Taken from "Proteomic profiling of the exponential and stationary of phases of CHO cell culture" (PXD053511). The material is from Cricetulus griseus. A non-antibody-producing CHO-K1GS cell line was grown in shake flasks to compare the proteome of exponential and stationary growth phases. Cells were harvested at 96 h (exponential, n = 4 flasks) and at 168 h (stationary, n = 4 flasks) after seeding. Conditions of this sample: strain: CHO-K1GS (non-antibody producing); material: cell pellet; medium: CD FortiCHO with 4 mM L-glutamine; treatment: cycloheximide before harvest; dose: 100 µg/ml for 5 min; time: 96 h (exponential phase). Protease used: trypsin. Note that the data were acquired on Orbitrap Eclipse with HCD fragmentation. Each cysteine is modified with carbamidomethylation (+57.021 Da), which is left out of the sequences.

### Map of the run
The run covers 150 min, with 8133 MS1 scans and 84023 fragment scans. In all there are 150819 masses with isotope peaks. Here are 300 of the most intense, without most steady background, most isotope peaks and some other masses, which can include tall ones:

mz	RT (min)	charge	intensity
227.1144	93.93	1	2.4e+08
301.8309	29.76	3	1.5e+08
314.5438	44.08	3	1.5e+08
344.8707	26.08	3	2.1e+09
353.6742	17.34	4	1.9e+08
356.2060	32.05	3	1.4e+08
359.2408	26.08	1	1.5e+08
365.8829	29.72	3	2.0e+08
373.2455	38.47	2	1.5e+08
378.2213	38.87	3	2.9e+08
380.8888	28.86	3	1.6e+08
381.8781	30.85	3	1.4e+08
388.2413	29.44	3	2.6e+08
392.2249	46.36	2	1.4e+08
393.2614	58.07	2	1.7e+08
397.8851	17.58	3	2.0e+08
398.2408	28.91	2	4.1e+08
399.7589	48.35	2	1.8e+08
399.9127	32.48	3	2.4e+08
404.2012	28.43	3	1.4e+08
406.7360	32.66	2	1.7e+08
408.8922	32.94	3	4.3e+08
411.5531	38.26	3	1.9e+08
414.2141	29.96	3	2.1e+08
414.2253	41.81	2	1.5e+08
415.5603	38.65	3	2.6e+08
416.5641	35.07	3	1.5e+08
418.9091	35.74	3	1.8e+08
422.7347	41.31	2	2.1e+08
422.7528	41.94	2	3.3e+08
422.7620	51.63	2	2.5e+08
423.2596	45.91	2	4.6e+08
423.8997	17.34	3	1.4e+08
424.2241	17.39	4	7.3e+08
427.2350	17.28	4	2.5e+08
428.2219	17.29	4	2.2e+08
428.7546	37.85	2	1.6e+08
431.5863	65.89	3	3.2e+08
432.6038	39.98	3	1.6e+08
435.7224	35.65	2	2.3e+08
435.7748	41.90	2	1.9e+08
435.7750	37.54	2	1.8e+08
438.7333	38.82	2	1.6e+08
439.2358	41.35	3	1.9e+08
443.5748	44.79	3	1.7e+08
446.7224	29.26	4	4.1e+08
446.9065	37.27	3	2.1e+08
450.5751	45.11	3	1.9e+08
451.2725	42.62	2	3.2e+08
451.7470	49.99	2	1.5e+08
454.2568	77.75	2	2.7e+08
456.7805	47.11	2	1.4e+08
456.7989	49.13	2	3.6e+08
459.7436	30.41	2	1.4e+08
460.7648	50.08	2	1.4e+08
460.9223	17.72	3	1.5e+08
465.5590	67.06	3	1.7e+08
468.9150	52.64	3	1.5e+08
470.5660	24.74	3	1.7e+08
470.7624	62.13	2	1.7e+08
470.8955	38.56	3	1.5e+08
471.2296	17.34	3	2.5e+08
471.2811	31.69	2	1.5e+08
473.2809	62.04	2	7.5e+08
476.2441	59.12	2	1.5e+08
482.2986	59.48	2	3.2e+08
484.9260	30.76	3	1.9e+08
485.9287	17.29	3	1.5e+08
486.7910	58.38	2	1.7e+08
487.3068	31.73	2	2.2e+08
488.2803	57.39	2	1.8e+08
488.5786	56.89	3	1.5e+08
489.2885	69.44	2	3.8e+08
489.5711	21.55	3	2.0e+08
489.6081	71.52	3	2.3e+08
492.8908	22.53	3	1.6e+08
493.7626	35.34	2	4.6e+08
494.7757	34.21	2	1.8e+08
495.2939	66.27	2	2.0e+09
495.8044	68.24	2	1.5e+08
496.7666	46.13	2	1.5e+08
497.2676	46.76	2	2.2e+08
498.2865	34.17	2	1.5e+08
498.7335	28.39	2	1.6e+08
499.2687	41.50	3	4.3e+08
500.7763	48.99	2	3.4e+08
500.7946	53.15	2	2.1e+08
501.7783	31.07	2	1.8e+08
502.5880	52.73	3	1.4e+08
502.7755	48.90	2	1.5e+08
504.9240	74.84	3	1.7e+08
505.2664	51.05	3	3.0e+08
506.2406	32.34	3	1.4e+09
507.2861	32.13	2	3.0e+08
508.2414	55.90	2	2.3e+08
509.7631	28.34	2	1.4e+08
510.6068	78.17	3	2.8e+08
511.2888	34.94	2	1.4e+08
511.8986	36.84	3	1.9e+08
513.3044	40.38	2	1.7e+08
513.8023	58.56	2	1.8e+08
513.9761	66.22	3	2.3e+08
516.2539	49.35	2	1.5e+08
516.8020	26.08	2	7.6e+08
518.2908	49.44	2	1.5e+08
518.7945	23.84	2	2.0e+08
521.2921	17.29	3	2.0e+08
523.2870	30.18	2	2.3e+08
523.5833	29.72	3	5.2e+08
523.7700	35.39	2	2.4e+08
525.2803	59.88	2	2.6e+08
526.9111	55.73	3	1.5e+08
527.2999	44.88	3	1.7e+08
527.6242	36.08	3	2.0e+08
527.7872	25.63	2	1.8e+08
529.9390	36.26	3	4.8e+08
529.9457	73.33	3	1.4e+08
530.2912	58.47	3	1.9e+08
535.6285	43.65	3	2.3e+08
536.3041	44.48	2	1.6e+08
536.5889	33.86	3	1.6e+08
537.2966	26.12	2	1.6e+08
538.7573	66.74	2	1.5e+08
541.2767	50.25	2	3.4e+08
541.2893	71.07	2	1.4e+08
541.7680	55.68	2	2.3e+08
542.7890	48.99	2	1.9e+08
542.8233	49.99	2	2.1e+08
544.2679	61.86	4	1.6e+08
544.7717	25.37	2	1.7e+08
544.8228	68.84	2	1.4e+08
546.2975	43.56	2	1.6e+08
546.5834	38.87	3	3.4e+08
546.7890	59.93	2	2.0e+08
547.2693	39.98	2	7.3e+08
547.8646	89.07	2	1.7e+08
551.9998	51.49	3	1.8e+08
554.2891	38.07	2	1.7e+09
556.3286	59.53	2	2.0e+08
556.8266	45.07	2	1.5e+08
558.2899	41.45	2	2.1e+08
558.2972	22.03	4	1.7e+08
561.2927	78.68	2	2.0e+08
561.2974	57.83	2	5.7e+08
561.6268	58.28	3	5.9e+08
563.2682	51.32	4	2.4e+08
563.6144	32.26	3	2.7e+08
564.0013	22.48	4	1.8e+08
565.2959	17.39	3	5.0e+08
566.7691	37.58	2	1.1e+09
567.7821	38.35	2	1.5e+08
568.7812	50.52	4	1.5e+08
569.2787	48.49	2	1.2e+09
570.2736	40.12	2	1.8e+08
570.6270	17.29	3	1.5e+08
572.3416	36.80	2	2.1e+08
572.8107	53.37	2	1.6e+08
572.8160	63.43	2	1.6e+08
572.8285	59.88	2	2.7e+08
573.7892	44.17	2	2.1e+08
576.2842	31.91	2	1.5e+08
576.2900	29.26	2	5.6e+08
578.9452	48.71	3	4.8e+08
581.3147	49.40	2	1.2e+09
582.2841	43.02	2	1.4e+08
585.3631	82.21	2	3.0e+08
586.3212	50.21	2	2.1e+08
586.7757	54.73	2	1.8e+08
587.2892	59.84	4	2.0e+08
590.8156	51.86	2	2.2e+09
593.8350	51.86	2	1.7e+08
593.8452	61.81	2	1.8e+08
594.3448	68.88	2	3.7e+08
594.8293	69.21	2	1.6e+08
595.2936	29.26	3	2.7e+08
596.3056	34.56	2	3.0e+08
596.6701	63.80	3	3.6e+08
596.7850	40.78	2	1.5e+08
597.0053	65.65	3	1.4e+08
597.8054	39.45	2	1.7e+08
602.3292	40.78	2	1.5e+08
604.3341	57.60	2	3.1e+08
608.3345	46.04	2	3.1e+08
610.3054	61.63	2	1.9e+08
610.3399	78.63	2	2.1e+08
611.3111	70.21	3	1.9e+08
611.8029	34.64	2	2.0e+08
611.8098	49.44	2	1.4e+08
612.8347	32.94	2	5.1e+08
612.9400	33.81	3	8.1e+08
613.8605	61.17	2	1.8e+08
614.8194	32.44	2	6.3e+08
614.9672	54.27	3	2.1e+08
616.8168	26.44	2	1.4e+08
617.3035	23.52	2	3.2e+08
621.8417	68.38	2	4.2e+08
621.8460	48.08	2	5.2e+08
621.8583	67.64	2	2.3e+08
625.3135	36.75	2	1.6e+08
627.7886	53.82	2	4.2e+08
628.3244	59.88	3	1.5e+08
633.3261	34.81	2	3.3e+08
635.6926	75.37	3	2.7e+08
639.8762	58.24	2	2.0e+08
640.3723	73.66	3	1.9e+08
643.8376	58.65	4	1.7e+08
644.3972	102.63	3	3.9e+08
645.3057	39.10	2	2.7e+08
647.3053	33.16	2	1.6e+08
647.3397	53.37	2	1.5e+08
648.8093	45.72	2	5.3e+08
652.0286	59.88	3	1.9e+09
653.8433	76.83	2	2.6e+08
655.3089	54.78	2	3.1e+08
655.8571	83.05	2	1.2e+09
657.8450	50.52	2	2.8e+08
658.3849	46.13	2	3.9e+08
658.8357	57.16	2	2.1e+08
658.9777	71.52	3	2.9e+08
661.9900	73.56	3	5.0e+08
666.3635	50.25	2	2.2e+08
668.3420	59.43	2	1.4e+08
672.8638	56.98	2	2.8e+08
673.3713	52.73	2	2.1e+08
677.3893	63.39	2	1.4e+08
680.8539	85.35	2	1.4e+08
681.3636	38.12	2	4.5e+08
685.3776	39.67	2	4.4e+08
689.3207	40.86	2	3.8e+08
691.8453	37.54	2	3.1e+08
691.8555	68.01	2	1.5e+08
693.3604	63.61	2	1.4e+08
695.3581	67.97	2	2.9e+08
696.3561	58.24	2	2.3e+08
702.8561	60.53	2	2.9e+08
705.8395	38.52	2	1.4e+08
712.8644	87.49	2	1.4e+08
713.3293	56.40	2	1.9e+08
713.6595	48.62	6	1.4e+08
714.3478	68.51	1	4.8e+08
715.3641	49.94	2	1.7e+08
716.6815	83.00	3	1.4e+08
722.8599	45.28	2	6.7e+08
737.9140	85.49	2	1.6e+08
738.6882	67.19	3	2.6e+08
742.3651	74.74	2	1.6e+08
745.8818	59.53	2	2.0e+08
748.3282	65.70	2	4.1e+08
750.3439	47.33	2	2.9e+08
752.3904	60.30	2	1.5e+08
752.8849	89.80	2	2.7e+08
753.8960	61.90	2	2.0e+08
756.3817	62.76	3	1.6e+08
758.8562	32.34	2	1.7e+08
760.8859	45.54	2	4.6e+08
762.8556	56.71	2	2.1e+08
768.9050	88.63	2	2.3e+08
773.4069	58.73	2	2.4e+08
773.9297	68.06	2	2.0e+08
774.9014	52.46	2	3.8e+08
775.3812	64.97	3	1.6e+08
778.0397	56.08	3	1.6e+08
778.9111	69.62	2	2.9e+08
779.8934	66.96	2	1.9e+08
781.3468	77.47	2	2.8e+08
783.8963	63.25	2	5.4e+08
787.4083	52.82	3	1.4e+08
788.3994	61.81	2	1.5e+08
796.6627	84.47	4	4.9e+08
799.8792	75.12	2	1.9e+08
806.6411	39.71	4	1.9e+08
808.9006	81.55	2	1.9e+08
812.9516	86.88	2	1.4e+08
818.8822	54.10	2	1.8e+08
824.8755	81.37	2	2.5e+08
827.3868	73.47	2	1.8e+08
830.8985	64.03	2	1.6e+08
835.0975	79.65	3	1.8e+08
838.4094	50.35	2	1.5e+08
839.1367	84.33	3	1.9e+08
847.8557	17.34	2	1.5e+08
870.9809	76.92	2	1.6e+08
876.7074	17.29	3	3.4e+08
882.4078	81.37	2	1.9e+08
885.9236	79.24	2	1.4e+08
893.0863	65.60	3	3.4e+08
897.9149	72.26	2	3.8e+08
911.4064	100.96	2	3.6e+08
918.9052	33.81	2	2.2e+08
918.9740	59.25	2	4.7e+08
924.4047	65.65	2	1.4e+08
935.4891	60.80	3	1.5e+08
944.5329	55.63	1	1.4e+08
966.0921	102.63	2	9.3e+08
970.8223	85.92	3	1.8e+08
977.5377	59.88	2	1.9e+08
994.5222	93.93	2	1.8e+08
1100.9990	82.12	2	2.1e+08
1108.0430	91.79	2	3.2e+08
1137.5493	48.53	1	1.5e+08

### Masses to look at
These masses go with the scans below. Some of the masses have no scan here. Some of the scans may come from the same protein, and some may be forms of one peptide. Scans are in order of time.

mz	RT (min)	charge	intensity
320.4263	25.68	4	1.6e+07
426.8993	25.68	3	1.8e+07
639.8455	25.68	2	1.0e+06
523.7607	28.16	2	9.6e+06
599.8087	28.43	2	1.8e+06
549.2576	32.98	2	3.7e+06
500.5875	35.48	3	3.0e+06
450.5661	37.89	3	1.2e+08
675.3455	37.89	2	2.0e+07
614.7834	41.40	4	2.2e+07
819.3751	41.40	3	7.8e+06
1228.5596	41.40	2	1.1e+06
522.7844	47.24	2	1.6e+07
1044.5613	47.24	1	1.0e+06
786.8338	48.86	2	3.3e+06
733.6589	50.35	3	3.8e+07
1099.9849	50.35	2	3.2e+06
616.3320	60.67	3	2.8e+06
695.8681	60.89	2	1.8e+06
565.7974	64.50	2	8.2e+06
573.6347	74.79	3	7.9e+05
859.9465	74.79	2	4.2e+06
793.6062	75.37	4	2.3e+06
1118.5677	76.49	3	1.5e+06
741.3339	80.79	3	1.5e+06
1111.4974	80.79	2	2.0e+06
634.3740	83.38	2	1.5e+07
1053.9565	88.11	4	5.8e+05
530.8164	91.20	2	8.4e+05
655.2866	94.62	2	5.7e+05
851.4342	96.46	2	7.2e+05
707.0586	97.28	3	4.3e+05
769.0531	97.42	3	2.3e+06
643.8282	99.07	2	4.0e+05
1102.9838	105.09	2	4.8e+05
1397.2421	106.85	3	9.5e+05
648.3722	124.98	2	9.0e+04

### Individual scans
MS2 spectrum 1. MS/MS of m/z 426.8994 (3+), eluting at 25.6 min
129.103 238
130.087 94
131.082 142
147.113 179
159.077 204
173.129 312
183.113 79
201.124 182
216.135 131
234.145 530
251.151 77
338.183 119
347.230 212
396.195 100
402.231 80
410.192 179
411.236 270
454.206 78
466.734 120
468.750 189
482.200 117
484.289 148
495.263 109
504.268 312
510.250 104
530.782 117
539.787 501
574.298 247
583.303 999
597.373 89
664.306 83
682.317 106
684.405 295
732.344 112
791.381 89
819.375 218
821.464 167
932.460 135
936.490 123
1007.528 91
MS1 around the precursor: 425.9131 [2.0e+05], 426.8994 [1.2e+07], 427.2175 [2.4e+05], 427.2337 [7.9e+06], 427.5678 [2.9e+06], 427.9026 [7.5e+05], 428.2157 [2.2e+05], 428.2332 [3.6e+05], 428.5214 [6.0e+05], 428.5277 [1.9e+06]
Interpretation: LSAADHSLHLSK (confidence 99%)
Fragment assignments:
147.113	y1
234.145	y2
347.230	y3
484.289	y4
597.373	y5
684.405	y6
821.464	y7
411.236	y7(2+)
936.490	y8
468.750	y8(2+)
1007.528	y9
504.268	y9(2+)
539.787	y10(2+)
583.303	y11(2+)
201.124	b2
682.317	b7
932.460	b9
466.734	b9(2+)
129.103	y1-18
130.087	y1-17
216.135	y2-18
402.231	y7-18(2+)
495.263	y9-18(2+)
530.782	y10-18(2+)
574.298	y11-18(2+)
183.113	b2-18
664.306	b7-18
173.129	a2
131.082	SA-28 internal
159.077	SA internal
251.151	LH internal
338.183	HSL internal

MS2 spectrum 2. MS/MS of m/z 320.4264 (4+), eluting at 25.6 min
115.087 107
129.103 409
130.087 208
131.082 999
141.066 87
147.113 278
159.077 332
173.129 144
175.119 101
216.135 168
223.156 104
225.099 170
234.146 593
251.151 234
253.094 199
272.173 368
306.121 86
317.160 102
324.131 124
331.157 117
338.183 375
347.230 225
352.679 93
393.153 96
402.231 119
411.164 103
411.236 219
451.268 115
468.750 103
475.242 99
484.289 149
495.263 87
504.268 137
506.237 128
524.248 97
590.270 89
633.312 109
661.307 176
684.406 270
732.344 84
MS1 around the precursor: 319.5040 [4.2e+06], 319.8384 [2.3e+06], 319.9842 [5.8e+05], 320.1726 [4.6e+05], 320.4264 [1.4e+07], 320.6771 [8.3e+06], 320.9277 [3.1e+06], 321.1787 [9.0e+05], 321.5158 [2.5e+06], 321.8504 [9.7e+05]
The same neutral mass as scan 1, at another charge and at about the same time. Recurring here: scan 1's y1, y2, y3, y4, y6, y7(2+), y8(2+) and y9(2+).
Interpretation: LSAADHSLHLSK (confidence 99%)
Fragment assignments:
147.113	y1
234.146	y2
347.230	y3
484.289	y4
684.406	y6
411.236	y7(2+)
468.750	y8(2+)
504.268	y9(2+)
129.103	y1-18
130.087	y1-17
216.135	y2-18
402.231	y7-18(2+)
495.263	y9-18(2+)
173.129	a2
324.131	ADH internal
338.183	HSL internal
411.164	ADHS internal
451.268	SLHL internal
475.242	HSLH internal

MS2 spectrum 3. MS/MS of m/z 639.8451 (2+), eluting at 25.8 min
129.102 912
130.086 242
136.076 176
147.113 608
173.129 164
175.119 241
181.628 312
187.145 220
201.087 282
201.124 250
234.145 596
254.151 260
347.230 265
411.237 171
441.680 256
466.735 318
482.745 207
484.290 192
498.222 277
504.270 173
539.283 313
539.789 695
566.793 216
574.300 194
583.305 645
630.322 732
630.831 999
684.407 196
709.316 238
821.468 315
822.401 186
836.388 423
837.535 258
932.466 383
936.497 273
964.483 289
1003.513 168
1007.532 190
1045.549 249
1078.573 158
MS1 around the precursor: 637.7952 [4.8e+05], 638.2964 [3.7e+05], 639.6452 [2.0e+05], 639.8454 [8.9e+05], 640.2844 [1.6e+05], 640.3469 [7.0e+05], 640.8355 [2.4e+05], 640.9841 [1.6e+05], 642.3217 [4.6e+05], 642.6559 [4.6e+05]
Same neutral mass as scan 1, in a different charge state and at about the same time. Shared peaks include scan 1's y6, y7, y7(2+), y8, y9, y9(2+), y10(2+) and y11(2+).
Interpretation: LSAADHSLHLSK (confidence 99%)
Fragment assignments:
147.113	y1
234.145	y2
347.230	y3
484.290	y4
684.407	y6
821.468	y7
411.237	y7(2+)
936.497	y8
1007.532	y9
504.270	y9(2+)
1078.573	y10
539.789	y10(2+)
583.305	y11(2+)
201.124	b2
932.466	b9
466.735	b9(2+)
1045.549	b10
566.793	b11(2+)
129.102	y1-18
130.086	y1-17
574.300	y11-18(2+)
254.151	b3-18
173.129	a2

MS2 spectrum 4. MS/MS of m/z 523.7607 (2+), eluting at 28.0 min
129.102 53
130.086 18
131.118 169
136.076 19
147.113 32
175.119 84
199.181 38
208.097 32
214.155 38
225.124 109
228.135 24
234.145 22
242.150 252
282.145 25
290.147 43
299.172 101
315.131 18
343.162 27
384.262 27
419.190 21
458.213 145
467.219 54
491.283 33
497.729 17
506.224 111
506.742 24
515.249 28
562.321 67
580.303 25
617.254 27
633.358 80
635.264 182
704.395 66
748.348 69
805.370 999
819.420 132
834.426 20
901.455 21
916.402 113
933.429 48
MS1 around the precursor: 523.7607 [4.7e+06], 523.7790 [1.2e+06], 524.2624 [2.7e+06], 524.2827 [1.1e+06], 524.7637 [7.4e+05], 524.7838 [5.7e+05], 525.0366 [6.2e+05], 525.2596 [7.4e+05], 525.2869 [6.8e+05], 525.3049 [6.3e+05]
Interpretation: LQGLESEDR (confidence 99%)
Fragment assignments:
175.119	y1
290.147	y2
419.190	y3
506.224	y4
635.264	y5
748.348	y6
805.370	y7
933.429	y8
467.219	y8(2+)
242.150	b2
299.172	b3
617.254	y5-18
916.402	y8-17
458.213	y8-18(2+)
225.124	b2-17
282.145	b3-17
214.155	a2
515.249	precursor-17(2+)

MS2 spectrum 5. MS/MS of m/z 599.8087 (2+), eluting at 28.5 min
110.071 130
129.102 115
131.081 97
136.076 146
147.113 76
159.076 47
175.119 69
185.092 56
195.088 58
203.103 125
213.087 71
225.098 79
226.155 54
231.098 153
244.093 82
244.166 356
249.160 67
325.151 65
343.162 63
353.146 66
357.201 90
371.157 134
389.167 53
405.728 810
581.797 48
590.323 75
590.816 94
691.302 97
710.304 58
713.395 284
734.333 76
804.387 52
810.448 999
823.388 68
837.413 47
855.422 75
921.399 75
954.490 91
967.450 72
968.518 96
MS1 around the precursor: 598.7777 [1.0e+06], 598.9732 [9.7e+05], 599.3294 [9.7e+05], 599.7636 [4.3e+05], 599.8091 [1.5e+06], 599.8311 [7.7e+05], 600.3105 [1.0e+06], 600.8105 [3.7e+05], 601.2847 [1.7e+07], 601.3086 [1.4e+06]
Interpretation: ETGTPPAEQLR (confidence 90%)
Fragment assignments:
175.119	y1
713.395	y6
357.201	y6(2+)
810.448	y7
405.728	y7(2+)
968.518	y9
231.098	b2
389.167	b4
213.087	b2-18
371.157	b4-18
203.103	a2
131.081	TG-28 internal
159.076	TG internal

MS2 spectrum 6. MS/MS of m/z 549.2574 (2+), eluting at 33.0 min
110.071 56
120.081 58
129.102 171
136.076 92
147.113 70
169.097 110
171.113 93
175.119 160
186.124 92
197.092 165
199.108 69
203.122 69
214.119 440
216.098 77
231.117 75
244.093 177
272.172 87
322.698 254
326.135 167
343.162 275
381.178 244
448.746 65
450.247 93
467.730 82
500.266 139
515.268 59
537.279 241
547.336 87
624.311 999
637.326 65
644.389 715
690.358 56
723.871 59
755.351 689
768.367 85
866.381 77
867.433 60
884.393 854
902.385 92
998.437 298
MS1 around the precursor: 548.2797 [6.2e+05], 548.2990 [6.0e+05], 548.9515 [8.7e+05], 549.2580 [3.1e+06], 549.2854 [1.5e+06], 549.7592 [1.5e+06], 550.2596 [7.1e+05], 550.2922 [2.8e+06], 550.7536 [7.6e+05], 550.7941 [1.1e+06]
Interpretation: VNEMSSFQR (confidence 99%)
Fragment assignments:
175.119	y1
450.247	y3
537.279	y4
624.311	y5
755.351	y6
884.393	y7
998.437	y8
214.119	b2
343.162	b3
866.381	y7-18
197.092	b2-17
326.135	b3-17
186.124	a2
216.098	NE-28 internal
244.093	NE internal
120.081	immonium F

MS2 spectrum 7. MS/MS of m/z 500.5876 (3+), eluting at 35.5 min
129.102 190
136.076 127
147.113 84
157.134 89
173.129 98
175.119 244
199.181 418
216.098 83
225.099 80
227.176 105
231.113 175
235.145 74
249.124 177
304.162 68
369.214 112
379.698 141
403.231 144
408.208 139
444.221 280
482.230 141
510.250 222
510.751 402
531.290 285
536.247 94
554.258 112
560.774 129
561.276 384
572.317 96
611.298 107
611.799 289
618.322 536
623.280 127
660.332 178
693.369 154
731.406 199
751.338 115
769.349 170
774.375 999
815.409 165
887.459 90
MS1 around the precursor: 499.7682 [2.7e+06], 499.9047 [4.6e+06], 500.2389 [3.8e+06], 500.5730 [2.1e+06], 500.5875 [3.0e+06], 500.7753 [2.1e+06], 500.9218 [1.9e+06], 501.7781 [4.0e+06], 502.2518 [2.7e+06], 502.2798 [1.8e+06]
Interpretation: SHESLSQLSQVER (confidence 99%)
Fragment assignments:
175.119	y1
304.162	y2
403.231	y3
531.290	y4
618.322	y5
731.406	y6
225.099	b2
554.258	b5
769.349	b7
536.247	b5-18
623.280	b6-18
751.338	b7-18

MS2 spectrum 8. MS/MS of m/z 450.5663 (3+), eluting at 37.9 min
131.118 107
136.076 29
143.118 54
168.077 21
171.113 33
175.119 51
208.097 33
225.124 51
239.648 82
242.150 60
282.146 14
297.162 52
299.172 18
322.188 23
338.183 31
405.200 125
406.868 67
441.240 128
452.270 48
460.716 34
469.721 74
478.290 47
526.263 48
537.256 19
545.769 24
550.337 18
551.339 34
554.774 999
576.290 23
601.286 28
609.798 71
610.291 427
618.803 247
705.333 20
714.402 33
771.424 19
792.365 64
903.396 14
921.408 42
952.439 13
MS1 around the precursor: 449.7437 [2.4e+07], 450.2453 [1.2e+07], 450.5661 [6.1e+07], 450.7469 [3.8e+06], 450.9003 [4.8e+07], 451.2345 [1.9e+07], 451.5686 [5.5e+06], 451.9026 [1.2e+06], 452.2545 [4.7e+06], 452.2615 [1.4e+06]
Against scan 4, this peptide measures about 303.17 Da heavier. Shared peaks include that scan's b2, b3 and y1. Shifted by that mass, divided by the ion's charge: scan 4's y8(2+) to 618.803 (y10(2+) here).
Interpretation: LQGLESEDRFR (confidence 99%)
Fragment assignments:
175.119	y1
322.188	y2
478.290	y3
239.648	y3(2+)
297.162	y4(2+)
405.200	y6(2+)
469.721	y7(2+)
526.263	y8(2+)
554.774	y9(2+)
618.803	y10(2+)
242.150	b2
299.172	b3
576.290	y4-17
705.333	y5-17
792.365	y6-17
921.408	y7-17
460.716	y7-18(2+)
545.769	y9-18(2+)
609.798	y10-18(2+)
610.291	y10-17(2+)
225.124	b2-17
282.146	b3-17
143.118	GL-28 internal
171.113	GL internal

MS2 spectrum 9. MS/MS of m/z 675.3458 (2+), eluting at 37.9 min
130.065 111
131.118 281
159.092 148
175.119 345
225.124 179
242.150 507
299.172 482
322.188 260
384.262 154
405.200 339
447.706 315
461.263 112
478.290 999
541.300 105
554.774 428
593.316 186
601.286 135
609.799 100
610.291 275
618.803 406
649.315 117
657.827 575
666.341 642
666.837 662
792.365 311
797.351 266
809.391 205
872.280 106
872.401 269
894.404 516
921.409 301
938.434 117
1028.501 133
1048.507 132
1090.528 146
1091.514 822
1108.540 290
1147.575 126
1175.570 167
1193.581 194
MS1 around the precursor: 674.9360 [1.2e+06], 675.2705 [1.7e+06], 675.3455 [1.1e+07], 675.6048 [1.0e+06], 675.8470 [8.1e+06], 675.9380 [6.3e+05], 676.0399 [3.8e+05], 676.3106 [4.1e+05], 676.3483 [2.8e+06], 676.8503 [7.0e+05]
Same neutral mass as scan 8, in a different charge state and at about the same time. Recurring here: that scan's b2, b3, y1, y2, y3, y6(2+), y9(2+) and y10(2+).
Interpretation: LQGLESEDRFR (confidence 99%)
Fragment assignments:
175.119	y1
322.188	y2
478.290	y3
593.316	y4
809.391	y6
405.200	y6(2+)
938.434	y7
1108.540	y9
554.774	y9(2+)
618.803	y10(2+)
242.150	b2
299.172	b3
541.300	b5
872.401	b8
1028.501	b9
1175.570	b10
461.263	y3-17
792.365	y6-17
921.409	y7-17
1090.528	y9-18
1091.514	y9-17
609.799	y10-18(2+)
610.291	y10-17(2+)
225.124	b2-17
1147.575	a10
666.341	precursor-18(2+)
666.837	precursor-17(2+)

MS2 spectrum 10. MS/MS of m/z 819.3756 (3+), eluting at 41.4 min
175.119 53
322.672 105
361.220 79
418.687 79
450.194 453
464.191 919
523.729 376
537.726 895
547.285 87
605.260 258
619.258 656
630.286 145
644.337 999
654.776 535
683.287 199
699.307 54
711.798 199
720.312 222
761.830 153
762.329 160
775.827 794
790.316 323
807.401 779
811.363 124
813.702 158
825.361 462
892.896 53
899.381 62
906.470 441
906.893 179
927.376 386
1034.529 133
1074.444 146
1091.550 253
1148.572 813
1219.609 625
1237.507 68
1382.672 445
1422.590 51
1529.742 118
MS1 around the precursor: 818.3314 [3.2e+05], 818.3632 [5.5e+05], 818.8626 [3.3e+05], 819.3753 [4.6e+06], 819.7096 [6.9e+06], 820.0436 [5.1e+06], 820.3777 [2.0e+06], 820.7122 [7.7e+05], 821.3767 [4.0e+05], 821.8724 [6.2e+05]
Interpretation: TRENECHFYAGGQVYPGEVSR (confidence 99%)
Fragment assignments:
175.119	y1
361.220	y3
547.285	y5
644.337	y6
322.672	y6(2+)
807.401	y7
906.470	y8
1034.529	y9
1091.550	y10
1148.572	y11
1219.609	y12
1382.672	y13
1529.742	y14
630.286	b5
790.316	b6
927.376	b7
464.191	b7(2+)
1074.444	b8
537.726	b8(2+)
1237.507	b9
619.258	b9(2+)
654.776	b10(2+)
683.287	b11(2+)
1422.590	b12
711.798	b12(2+)
775.827	b13(2+)
825.361	b14(2+)
906.893	b15(2+)
899.381	a7
813.702	precursor-17(3+)

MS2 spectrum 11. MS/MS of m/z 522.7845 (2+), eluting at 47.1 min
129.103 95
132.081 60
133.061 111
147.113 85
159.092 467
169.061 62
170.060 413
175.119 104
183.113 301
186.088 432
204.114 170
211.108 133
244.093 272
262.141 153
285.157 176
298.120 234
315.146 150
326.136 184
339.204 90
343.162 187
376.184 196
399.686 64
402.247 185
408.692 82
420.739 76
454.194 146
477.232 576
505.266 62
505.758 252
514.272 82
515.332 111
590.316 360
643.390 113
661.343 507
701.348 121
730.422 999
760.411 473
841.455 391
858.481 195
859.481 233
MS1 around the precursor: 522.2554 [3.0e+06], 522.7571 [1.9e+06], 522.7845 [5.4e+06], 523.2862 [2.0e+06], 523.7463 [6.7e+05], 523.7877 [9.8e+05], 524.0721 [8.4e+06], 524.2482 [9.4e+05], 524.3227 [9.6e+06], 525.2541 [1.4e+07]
Interpretation: WQSQLGGLR (confidence 90%)
Fragment assignments:
175.119	y1
402.247	y4
515.332	y5
643.390	y6
730.422	y7
858.481	y8
315.146	b2
841.455	y8-17
420.739	y8-18(2+)
298.120	b2-17
514.272	precursor-17(2+)
159.092	immonium W
Apparently also in the isolation window: ANVVSNVWR [z=2] - b2 186.088, b3 285.157, y5 661.343, y6 760.411, y7 859.481

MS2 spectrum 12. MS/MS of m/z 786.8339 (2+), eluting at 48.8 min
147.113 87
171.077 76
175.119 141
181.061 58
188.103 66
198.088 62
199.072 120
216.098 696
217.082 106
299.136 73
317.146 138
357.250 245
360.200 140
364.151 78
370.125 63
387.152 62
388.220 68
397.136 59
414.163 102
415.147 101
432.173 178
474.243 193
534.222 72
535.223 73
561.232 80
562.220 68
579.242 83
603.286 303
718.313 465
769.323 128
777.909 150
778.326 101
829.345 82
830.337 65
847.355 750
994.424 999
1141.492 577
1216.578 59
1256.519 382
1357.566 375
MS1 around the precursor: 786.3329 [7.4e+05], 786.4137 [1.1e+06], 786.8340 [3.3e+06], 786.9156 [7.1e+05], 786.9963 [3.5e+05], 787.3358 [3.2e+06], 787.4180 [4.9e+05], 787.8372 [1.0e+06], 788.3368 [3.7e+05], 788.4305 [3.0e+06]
Interpretation: TNTDFFEDENGQR (confidence 99%)
Fragment assignments:
175.119	y1
360.200	y3
474.243	y4
603.286	y5
718.313	y6
847.355	y7
994.424	y8
1141.492	y9
1256.519	y10
1357.566	y11
216.098	b2
317.146	b3
432.173	b4
579.242	b5
829.345	y7-18
198.088	b2-18
199.072	b2-17
299.136	b3-18
414.163	b4-18
415.147	b4-17
561.232	b5-18
562.220	b5-17
188.103	a2
778.326	precursor-17(2+)
217.082	TD internal
364.151	TDF internal

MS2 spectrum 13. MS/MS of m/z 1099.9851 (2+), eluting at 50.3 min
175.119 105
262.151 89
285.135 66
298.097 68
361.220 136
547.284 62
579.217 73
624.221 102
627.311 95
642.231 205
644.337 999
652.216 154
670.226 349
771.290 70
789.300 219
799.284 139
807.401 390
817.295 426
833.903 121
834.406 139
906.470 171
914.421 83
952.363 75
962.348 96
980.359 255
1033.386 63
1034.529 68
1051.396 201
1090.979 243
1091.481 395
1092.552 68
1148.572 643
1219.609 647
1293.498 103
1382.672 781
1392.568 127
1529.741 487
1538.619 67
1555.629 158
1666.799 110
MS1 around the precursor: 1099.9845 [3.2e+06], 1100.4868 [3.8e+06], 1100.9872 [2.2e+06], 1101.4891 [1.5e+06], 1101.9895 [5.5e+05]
Relative to scan 10, this peptide measures about 257.15 Da lighter. The peaks in common include that scan's y6, y7, y8, y9, y11, y12, y13 and y14. Shifted by that mass: that scan's b7 to 670.226 (b5 here), b8 to 817.295 (b6 here), b9 to 980.359 (b7 here).
Interpretation: ENECHFYAGGQVYPGEVSR (confidence 99%)
Fragment assignments:
175.119	y1
262.151	y2
361.220	y3
547.284	y5
644.337	y6
807.401	y7
906.470	y8
1034.529	y9
1148.572	y11
1219.609	y12
1382.672	y13
1529.741	y14
1666.799	y15
833.903	y15(2+)
670.226	b5
817.295	b6
980.359	b7
1051.396	b8
1293.498	b11
1392.568	b12
1555.629	b13
627.311	y6-17
652.216	b5-18
799.284	b6-18
962.348	b7-18
1033.386	b8-18
642.231	a5
789.300	a6
952.363	a7
1090.979	precursor-18(2+)
285.135	HF internal
298.097	CH internal
834.406	y15(2+) 13C
1091.481	precursor-18(2+) 13C

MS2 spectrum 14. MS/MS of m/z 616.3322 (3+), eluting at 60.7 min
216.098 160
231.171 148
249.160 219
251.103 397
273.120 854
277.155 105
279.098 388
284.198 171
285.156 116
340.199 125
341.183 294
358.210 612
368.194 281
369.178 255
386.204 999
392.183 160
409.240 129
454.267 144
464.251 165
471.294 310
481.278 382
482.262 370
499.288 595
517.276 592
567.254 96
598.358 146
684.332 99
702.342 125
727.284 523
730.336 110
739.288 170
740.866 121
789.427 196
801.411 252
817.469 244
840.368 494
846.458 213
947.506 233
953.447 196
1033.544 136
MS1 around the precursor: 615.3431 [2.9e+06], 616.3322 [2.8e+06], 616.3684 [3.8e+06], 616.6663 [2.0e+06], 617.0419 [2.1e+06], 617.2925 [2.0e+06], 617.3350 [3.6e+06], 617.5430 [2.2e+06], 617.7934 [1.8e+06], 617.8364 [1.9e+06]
Interpretation: KQNTETVVTGSLDDLVK (confidence 90%)
Fragment assignments:
846.458	y8
947.506	y9
702.342	b6
801.411	b7
684.332	b6-18

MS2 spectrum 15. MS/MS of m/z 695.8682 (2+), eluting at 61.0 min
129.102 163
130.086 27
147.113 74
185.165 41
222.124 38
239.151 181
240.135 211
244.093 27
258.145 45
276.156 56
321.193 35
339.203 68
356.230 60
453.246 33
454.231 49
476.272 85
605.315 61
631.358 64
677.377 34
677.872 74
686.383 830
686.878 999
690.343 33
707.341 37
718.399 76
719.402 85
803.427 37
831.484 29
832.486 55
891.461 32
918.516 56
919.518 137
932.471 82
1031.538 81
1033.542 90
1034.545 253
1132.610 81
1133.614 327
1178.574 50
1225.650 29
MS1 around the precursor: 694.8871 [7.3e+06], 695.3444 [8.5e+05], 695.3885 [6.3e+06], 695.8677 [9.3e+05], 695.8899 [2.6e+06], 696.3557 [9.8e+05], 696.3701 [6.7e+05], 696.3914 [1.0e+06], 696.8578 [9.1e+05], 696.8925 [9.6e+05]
Interpretation: VLSEAAISACLEK (confidence 90%)
Fragment assignments:
147.113	y1
276.156	y2
707.341	y6
891.461	y8
1178.574	y11
129.102	y1-18
130.086	y1-17
258.145	y2-18
185.165	a2
Apparently also in the isolation window: QKVDSLLESLEK [z=2] - b3 356.230, y4 476.272, y5 605.315, y6 718.399, y7 831.484, y8 918.516, y9 1033.542, y10 1132.610

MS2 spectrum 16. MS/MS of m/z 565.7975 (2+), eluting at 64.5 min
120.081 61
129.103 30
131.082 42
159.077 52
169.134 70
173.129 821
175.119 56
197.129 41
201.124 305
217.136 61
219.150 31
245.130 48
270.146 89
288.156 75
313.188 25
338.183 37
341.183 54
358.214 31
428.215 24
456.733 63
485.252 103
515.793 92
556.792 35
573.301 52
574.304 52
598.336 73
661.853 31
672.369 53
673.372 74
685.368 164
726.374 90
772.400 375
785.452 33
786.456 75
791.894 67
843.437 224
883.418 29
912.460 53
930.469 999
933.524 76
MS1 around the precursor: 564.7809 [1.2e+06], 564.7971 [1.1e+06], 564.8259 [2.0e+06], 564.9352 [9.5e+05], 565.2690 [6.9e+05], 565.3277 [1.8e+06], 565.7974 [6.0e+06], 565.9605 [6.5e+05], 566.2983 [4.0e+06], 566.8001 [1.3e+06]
Interpretation: SLSASSLFYR (confidence 99%)
Fragment assignments:
175.119	y1
338.183	y2
485.252	y3
598.336	y4
685.368	y5
772.400	y6
843.437	y7
930.469	y8
201.124	b2
288.156	b3
912.460	y8-18
456.733	y8-18(2+)
270.146	b3-18
341.183	b4-18
428.215	b5-18
173.129	a2
556.792	precursor-18(2+)
131.082	SA-28 internal
159.077	SA internal
120.081	immonium F

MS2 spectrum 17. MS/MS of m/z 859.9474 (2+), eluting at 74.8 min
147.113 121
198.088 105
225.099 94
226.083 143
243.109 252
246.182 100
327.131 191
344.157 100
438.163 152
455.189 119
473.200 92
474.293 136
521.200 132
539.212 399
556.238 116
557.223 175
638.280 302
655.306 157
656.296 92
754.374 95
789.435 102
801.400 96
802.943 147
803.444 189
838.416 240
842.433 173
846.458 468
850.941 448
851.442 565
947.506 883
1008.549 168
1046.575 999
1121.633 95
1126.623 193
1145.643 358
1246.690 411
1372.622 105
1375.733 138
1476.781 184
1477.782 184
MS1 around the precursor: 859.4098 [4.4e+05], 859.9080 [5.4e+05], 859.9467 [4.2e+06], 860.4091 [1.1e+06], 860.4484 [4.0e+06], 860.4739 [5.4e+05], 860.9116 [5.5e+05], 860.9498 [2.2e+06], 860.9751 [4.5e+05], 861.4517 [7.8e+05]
Interpretation: QNTETVVTGSLDDLVK (confidence 99%)
Fragment assignments:
147.113	y1
246.182	y2
474.293	y4
789.435	y7
846.458	y8
947.506	y9
1046.575	y10
1145.643	y11
1246.690	y12
1375.733	y13
1476.781	y14
243.109	b2
344.157	b3
473.200	b4
225.099	b2-18
226.083	b2-17
327.131	b3-17
455.189	b4-18
556.238	b5-18
557.223	b5-17
655.306	b6-18
656.296	b6-17
754.374	b7-18
850.941	precursor-18(2+)
851.442	precursor-18(2+) 13C
1477.782	y14 13C

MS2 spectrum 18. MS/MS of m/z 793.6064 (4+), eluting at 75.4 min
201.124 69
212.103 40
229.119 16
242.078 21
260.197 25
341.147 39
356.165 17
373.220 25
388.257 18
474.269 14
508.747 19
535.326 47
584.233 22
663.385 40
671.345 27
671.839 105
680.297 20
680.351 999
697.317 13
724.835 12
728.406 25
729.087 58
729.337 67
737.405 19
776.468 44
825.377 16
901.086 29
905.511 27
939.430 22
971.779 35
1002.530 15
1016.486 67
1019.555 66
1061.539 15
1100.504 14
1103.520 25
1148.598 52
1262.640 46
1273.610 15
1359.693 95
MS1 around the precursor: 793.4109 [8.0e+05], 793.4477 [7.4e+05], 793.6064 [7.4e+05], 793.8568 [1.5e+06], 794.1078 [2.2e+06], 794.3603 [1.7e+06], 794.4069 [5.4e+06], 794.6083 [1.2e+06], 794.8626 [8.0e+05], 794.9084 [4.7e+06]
Interpretation: GSDPDGESDGHGQGFYLYDLGSTHGTFLNK (confidence 60%)
Fragment assignments:
1061.539	y10
242.078	b3-18
Apparently also in the isolation window: DIPNENELQFQIK [z=2] - b2 229.119, y2 260.197, y3 388.257, y4 535.326, y5 663.385, y6 776.468, y7 905.511, y8 1019.555, y9 1148.598, y10 1262.640, y11 1359.693

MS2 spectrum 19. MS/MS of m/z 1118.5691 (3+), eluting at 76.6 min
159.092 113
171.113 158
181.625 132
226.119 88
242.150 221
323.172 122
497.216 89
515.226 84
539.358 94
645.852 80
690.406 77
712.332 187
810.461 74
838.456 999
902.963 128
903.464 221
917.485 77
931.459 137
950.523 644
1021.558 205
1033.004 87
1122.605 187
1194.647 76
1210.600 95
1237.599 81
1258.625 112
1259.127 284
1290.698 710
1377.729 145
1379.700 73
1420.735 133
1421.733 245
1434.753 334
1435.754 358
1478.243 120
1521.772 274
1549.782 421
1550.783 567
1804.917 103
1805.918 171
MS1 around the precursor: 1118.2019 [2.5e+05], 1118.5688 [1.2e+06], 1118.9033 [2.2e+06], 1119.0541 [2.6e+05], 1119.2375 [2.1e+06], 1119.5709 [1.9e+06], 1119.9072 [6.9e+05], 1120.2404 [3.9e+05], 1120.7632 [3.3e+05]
Interpretation: VAAASGGPARPPPYQEPSWGSPATAPYSLETLK (confidence 90%)
Fragment assignments:
690.406	y6
950.523	y8
1021.558	y9
1122.605	y10
1290.698	y12
645.852	y12(2+)
1377.729	y13
1434.753	y14
1804.917	y17
902.963	y17(2+)
1258.625	y23(2+)
171.113	b2
242.150	b3
838.456	b10
1420.735	b15
1549.782	b16
810.461	a10
226.119	GPA internal
515.226	PSWGS internal
712.332	PPPYQE internal
159.092	immonium W
903.464	y17(2+) 13C
1259.127	y23(2+) 13C
1435.754	y14 13C
1550.783	b16 13C
1805.918	y17 13C

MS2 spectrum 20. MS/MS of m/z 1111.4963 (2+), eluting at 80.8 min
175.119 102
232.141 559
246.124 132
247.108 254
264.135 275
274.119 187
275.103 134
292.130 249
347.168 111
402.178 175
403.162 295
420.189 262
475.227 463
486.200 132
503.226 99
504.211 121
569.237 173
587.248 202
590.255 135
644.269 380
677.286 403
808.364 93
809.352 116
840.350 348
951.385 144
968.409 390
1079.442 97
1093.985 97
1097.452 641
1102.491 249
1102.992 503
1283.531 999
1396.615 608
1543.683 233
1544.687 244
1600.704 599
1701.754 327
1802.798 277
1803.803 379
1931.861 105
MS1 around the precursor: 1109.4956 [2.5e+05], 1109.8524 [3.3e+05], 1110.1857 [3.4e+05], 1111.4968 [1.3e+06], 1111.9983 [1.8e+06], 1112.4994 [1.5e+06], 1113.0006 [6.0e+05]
Interpretation: QYQTTGFLWEQYSDQDGR (confidence 99%)
Fragment assignments:
175.119	y1
232.141	y2
347.168	y3
475.227	y4
590.255	y5
677.286	y6
840.350	y7
968.409	y8
1097.452	y9
1283.531	y10
1396.615	y11
1543.683	y12
1600.704	y13
1701.754	y14
1802.798	y15
292.130	b2
420.189	b3
951.385	y8-17
1079.442	y9-18
274.119	b2-18
275.103	b2-17
402.178	b3-18
403.162	b3-17
503.226	b4-18
504.211	b4-17
808.364	b7-18
809.352	b7-17
264.135	a2
1102.491	precursor-18(2+)
1102.992	precursor-17(2+)
1544.687	y12 13C
1803.803	y15 13C

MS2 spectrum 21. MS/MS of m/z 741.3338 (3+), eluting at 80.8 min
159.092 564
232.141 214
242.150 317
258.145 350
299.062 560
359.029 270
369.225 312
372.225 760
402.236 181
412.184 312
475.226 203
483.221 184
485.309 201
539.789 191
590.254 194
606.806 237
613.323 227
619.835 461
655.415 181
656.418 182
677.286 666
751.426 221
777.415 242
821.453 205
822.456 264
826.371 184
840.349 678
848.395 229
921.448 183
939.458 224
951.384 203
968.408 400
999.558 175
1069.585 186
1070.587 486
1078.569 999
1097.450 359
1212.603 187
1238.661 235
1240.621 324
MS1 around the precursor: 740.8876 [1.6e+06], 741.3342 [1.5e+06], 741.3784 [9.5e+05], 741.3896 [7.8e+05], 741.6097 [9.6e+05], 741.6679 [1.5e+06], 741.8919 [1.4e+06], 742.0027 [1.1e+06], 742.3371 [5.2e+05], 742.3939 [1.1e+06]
Same neutral mass as scan 20, in a different charge state and at about the same time. Shared peaks include that scan's y2, y4, y5, y6, y7, y8 and y9.
Interpretation: QYQTTGFLWEQYSDQDGR (confidence 99%)
Fragment assignments:
232.141	y2
475.226	y4
590.254	y5
677.286	y6
840.349	y7
968.408	y8
1097.450	y9
826.371	b7
939.458	b8
951.384	y8-17
921.448	b8-18
159.092	immonium W
Apparently also in the isolation window: TGVFPETPWVPPR [z=2] - b3 258.145, y3 369.225, y6 751.426, y9 1078.569

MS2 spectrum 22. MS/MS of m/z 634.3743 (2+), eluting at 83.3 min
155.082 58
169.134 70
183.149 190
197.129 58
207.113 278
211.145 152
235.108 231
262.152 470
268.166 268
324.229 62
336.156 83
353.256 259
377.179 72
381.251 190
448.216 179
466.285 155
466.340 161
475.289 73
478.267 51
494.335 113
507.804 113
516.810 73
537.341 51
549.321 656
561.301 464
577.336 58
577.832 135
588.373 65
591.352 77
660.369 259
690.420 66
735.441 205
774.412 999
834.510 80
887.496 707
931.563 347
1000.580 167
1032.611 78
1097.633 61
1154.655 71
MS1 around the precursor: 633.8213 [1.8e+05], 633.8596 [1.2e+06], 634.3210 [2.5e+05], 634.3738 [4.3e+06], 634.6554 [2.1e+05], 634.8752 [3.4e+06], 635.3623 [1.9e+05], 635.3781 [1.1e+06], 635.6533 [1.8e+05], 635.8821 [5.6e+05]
Interpretation: LGPLLNVLADSR (confidence 99%)
Fragment assignments:
262.152	y2
377.179	y3
448.216	y4
561.301	y5
660.369	y6
774.412	y7
887.496	y8
1000.580	y9
1097.633	y10
549.321	y10(2+)
1154.655	y11
577.832	y11(2+)
268.166	b3
381.251	b4
494.335	b5
591.352	b6-17
690.420	b7-17
353.256	a4
466.340	a5
155.082	GP internal
183.149	PL-28 internal
211.145	PL internal
324.229	PLL internal
537.341	PLLNV internal
Apparently also in the isolation window: SFTPVFLGSALK [z=2] - b2 235.108, b3 336.156, y5 475.289, y6 588.373, y7 735.441, y8 834.510, y9 931.563, y10 1032.611

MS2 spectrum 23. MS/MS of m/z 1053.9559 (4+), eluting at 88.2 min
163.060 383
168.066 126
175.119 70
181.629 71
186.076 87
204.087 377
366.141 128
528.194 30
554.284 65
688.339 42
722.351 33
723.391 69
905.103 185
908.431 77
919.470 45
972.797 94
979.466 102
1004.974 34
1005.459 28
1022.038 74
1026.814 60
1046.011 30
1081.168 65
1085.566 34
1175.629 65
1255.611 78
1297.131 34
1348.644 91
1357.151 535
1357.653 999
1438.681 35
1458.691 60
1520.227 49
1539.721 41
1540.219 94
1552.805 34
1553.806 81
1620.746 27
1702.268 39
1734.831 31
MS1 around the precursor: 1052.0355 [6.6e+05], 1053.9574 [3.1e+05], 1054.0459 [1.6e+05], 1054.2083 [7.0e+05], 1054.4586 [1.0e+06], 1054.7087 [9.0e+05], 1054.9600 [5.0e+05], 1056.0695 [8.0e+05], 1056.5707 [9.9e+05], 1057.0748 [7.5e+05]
Interpretation: unidentified

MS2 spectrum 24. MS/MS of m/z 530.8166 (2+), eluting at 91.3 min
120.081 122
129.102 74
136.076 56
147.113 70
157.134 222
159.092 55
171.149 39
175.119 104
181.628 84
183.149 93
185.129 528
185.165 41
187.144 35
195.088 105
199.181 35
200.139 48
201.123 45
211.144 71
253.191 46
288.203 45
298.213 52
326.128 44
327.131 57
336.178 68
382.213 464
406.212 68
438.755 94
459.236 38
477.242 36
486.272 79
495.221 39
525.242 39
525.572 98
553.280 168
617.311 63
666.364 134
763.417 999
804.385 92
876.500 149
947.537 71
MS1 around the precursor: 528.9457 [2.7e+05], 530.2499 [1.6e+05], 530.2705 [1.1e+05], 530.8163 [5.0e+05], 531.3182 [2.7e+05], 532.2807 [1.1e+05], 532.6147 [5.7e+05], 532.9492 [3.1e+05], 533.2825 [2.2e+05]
Interpretation: LALPLFGAMK (confidence 99%)
Fragment assignments:
147.113	y1
406.212	y4
553.280	y5
666.364	y6
763.417	y7
382.213	y7(2+)
876.500	y8
438.755	y8(2+)
947.537	y9
185.129	b2
298.213	b3
129.102	y1-18
157.134	a2
183.149	LP-28 internal
211.144	LP internal
486.272	PLFGA internal
617.311	PLFGAM internal
120.081	immonium F

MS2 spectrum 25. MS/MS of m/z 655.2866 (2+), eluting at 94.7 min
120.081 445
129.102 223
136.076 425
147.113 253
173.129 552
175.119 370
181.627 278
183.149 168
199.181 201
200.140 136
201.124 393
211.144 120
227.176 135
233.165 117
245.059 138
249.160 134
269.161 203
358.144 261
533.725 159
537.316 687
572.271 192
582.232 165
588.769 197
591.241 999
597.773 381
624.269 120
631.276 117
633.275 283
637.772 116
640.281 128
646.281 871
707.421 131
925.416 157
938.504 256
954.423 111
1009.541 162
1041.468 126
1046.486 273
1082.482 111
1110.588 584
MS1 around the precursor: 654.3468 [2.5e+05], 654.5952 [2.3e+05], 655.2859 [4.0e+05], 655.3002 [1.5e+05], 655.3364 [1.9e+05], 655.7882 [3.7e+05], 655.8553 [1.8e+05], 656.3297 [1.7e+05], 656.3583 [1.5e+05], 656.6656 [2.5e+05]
Interpretation: none found

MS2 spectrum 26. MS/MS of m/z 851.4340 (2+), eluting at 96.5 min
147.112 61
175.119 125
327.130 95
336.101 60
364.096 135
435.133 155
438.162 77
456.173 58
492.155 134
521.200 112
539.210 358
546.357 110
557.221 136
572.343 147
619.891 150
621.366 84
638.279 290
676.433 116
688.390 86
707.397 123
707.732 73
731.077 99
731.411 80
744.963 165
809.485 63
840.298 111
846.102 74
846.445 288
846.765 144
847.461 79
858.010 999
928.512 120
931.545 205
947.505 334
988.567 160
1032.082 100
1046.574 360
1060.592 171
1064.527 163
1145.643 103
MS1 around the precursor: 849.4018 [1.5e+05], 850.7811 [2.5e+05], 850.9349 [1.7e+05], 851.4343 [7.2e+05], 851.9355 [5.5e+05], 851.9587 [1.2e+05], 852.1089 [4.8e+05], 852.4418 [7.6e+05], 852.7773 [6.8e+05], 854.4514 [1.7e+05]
Compared with scan 17, this peptide measures about 17.03 Da lighter. The peaks in common include scan 17's y1, y9, y10 and y11. Shifted by that mass: scan 17's b3 to 327.130, b4 to 456.173.
Interpretation: [Gln->pyro-Glu]-QNTETVVTGSLDDLVK (confidence 90%)
Fragment assignments:
147.112	y1
947.505	y9
1046.574	y10
1145.643	y11
327.130	b3
456.173	b4
557.221	b5
438.162	b4-18
539.210	b5-18
638.279	b6-18

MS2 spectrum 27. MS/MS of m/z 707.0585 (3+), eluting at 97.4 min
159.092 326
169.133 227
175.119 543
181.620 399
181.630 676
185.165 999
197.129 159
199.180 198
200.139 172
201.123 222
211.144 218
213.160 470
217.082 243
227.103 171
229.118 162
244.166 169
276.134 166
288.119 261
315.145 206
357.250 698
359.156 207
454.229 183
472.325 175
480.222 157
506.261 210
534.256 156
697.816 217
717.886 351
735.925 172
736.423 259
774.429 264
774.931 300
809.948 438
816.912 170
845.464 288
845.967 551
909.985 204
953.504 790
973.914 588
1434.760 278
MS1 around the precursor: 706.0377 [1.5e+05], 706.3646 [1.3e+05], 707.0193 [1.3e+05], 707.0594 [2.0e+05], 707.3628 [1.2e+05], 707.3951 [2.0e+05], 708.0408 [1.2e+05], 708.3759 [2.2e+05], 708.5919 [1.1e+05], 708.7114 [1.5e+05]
Interpretation: VLSEAAISACLEKFEIPLK isolated at M+1 (confidence 90%)
Fragment assignments:
357.250	y3
1434.760	y12
717.886	y12(2+)
774.429	y13(2+)
809.948	y14(2+)
845.464	y15(2+)
909.985	y16(2+)
953.504	y17(2+)
213.160	b2
185.165	a2
288.119	SEA internal
359.156	SEAA internal
534.256	EKFE internal
774.931	y13(2+) 13C
845.967	y15(2+) 13C

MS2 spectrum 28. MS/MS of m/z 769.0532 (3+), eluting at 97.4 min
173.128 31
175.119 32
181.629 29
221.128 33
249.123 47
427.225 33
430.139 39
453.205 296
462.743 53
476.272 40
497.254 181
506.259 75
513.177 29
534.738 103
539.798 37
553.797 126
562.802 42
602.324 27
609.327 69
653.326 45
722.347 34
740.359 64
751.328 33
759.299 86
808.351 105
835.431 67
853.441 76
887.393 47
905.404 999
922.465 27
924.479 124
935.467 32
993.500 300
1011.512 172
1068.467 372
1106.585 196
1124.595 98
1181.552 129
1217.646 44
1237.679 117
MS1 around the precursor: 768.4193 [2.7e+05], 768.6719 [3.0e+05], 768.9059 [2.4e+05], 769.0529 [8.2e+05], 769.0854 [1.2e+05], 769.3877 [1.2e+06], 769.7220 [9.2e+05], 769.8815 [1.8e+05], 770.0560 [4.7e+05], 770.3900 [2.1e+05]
Interpretation: SIHSLDSLASLLYPGCDTLDK (confidence 99%)
Fragment assignments:
476.272	y4
751.328	y6
808.351	y7
905.404	y8
453.205	y8(2+)
1068.467	y9
534.738	y9(2+)
1181.552	y10
653.326	b6
740.359	b7
853.441	b8
427.225	b8(2+)
924.479	b9
462.743	b9(2+)
1011.512	b10
506.259	b10(2+)
1124.595	b11
562.802	b11(2+)
1237.679	b12
887.393	y8-18
722.347	b7-18
835.431	b8-18
993.500	b10-18
497.254	b10-18(2+)
1106.585	b11-18
553.797	b11-18(2+)
173.128	a2
430.139	PGCD internal

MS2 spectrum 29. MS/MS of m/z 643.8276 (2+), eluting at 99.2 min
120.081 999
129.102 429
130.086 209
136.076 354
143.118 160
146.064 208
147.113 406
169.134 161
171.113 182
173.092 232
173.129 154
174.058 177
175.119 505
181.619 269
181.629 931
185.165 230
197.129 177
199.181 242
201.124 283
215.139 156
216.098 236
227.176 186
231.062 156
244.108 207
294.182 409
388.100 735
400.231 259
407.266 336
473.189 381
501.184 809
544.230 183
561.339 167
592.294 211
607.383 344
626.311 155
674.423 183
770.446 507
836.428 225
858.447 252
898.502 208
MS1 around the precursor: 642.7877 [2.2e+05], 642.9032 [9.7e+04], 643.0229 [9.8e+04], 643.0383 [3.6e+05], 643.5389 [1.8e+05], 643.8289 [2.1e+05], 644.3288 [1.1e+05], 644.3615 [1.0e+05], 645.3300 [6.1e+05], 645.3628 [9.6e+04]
Interpretation: [Acetyl]-MTNQYSILFK (confidence 99%)
Fragment assignments:
147.113	y1
294.182	y2
407.266	y3
607.383	y5
770.446	y6
898.502	y7
174.058	b1
129.102	y1-18
130.086	y1-17
146.064	a1
120.081	immonium F
136.076	immonium Y

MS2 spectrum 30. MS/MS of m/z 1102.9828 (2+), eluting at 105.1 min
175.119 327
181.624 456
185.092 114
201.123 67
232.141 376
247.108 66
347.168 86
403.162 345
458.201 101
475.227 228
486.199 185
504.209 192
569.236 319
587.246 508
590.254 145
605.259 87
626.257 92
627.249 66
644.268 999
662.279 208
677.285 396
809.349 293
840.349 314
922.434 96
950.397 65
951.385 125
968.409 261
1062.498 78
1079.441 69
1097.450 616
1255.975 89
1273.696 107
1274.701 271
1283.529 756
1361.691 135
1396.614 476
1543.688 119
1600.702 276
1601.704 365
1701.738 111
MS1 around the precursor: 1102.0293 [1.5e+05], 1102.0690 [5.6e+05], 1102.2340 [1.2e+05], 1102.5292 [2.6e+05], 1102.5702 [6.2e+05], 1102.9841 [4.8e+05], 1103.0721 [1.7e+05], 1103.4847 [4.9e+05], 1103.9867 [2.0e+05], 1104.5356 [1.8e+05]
Against scan 20, this peptide measures about 17.03 Da lighter. Recurring here: scan 20's y7, y8, y9, y10, y11, y12, y13 and y14. Moved by the same mass: scan 20's b3 to 403.162.
Interpretation: [Gln->pyro-Glu]-QYQTTGFLWEQYSDQDGR (confidence 99%)
Fragment assignments:
175.119	y1
232.141	y2
347.168	y3
475.227	y4
590.254	y5
677.285	y6
840.349	y7
968.409	y8
1097.450	y9
1283.529	y10
1396.614	y11
1543.688	y12
1600.702	y13
1701.738	y14
403.162	b3
504.209	b4
605.259	b5
662.279	b6
809.349	b7
922.434	b8
458.201	y4-17
950.397	y8-18
951.385	y8-17
1079.441	y9-18
486.199	b4-18
587.246	b5-18
644.268	b6-18
247.108	a2
1601.704	y13 13C

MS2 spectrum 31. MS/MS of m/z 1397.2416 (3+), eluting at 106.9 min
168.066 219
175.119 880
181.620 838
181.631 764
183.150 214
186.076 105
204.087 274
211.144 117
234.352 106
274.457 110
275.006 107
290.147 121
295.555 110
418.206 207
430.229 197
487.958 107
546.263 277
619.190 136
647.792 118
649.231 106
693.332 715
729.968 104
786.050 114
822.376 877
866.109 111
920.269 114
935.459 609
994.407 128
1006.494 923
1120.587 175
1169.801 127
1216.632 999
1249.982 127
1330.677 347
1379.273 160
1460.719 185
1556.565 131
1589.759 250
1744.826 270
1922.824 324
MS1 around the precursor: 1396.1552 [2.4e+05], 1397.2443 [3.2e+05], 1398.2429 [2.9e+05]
Interpretation: NTSAQDDEMGCTWGMGEDAVEDEAEEN[Deamidated]PIALEFQQDR isolated at M+1 (confidence 50%) or NTSAQDDEMGCTWGMGEDAVEDEAEENPIALEFQQDR isolated at M+2 (confidence 20%) or N[Deamidated]TSAQDDEMGCTWGMGEDAVEDEAEENPIALEFQQDR isolated at M+1 (confidence 10%) or NTSAQ[Deamidated]DDEMGCTWGMGEDAVEDEAEENPIALEFQQDR isolated at M+1 (confidence 5%)
A deamidated peptide is hard to tell from a heavier isotope of the unmodified one.
Fragment assignments (first sequence):
175.119	y1
290.147	y2
418.206	y3
546.263	y4
693.332	y5
822.376	y6
935.459	y7
1006.494	y8
1216.632	y10
1589.759	y13
183.150	PI-28 internal
211.144	PI internal

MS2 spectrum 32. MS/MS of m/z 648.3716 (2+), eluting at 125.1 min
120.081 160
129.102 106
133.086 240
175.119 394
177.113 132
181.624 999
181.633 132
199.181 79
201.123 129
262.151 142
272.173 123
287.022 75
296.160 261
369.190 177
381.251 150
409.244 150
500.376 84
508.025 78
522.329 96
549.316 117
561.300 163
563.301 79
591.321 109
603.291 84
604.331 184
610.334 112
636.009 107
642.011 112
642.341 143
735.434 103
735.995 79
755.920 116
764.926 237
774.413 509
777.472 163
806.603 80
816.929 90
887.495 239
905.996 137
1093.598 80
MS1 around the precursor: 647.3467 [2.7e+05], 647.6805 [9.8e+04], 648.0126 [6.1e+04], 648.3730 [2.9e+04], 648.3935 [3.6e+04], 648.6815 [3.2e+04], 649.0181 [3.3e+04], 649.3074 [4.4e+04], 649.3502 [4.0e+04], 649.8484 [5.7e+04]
Against scan 22, this peptide measures about 27.99 Da heavier. Shared peaks include that scan's y2, y5, y7, y8 and y10(2+). Moved by the same mass: scan 22's b3 to 296.160, b4 to 409.244, b5 to 522.329.
Interpretation: [Formyl]-LGPLLNVLADSR (confidence 90%)
Fragment assignments:
175.119	y1
262.151	y2
561.300	y5
774.413	y7
887.495	y8
549.316	y10(2+)
296.160	b3
409.244	b4
522.329	b5
735.434	b7
381.251	a4

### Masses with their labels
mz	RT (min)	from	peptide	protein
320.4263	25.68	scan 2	LSAADHSLHLSK	Prdx4
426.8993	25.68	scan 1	LSAADHSLHLSK	Prdx4
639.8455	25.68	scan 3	LSAADHSLHLSK	Prdx4
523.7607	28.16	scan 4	LQGLESEDR	Prdx4
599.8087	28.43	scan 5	ETGTPPAEQLR	Slc4a1ap
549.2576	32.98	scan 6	VNEMSSFQR	Acsl3
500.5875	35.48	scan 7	SHESLSQLSQVER	Slc4a1ap
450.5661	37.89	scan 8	LQGLESEDRFR	Prdx4
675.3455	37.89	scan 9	LQGLESEDRFR	Prdx4
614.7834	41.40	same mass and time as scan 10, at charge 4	TRENECHFYAGGQVYPGEVSR	Prdx4
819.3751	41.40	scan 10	TRENECHFYAGGQVYPGEVSR	Prdx4
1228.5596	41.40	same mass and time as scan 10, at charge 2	TRENECHFYAGGQVYPGEVSR	Prdx4
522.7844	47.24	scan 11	WQSQLGGLR	-
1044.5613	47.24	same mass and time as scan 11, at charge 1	WQSQLGGLR	-
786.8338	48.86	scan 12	TNTDFFEDENGQR	Acsl3
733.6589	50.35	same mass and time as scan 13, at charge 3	ENECHFYAGGQVYPGEVSR	Prdx4
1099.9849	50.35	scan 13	ENECHFYAGGQVYPGEVSR	Prdx4
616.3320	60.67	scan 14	KQNTETVVTGSLDDLVK	Superkiller complex protein 8 (A0A061I8X0)
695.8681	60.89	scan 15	VLSEAAISACLEK	Acsl3
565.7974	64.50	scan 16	SLSASSLFYR	Mogs
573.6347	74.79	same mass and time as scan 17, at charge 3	QNTETVVTGSLDDLVK	Superkiller complex protein 8 (A0A061I8X0)
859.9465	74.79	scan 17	QNTETVVTGSLDDLVK	Superkiller complex protein 8 (A0A061I8X0)
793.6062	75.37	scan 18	GSDPDGESDGHGQGFYLYDLGSTHGTFLNK (uncertain)	Slc4a1ap, if the peptide is right
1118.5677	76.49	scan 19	VAAASGGPARPPPYQEPSWGSPATAPYSLETLK	Slc4a1ap
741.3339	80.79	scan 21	QYQTTGFLWEQYSDQDGR	Mogs
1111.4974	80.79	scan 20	QYQTTGFLWEQYSDQDGR	Mogs
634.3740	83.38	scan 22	LGPLLNVLADSR	Mogs
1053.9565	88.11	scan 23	unknown	-
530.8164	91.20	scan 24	LALPLFGAMK	Slc4a1ap
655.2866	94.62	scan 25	unknown	-
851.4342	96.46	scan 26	[Gln->pyro-Glu]-QNTETVVTGSLDDLVK	Superkiller complex protein 8 (A0A061I8X0)
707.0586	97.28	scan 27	VLSEAAISACLEKFEIPLK isolated at M+1	Acsl3
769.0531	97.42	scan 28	SIHSLDSLASLLYPGCDTLDK	Acsl3
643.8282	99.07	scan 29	[Acetyl]-MTNQYSILFK	Superkiller complex protein 8 (A0A061I8X0)
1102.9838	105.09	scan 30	[Gln->pyro-Glu]-QYQTTGFLWEQYSDQDGR	Mogs
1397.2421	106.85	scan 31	NTSAQDDEMGCTWGMGEDAVEDEAEEN[Deamidated]PIALEFQQDR isolated at M+1 (uncertain)	Slc4a1ap
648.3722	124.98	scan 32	[Formyl]-LGPLLNVLADSR	Mogs

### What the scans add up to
- Scans 1, 2, 3, 4, 8, 9, 10 and 13: 5 peptides of thioredoxin-dependent peroxiredoxin (Prdx4, A0A9J7GJH0). These scans cover residues 38-81 of its 299 residues.
- Scans 5, 7, 19, 24 and 31: 5 peptides of Kanadaptin (Slc4a1ap, G3GW95). These scans cover residues 73-83, 87-119, 272-308, 549-558 and 649-661 of its 742 residues. Scan 18 may belong here too.
- Scans 6, 12, 15, 27 and 28: 5 peptides of long-chain-fatty-acid--CoA ligase (Acsl3, A0A8C2QMJ9). These scans cover residues 70-90, 398-406, 546-558 and 661-679 of its 720 residues.
- Scans 14, 17, 26 and 29: 3 peptides of Superkiller complex protein 8 (H671_4g11830, A0A061I8X0). These scans cover residues 40-49 and 68-84 of its 344 residues.
- Scans 16, 20, 21, 22, 30 and 32: 3 peptides of Mannosyl-oligosaccharide glucosidase (Mogs, A0A9J7K0I4). These scans cover residues 706-717, 727-736 and 795-812 of its 834 residues.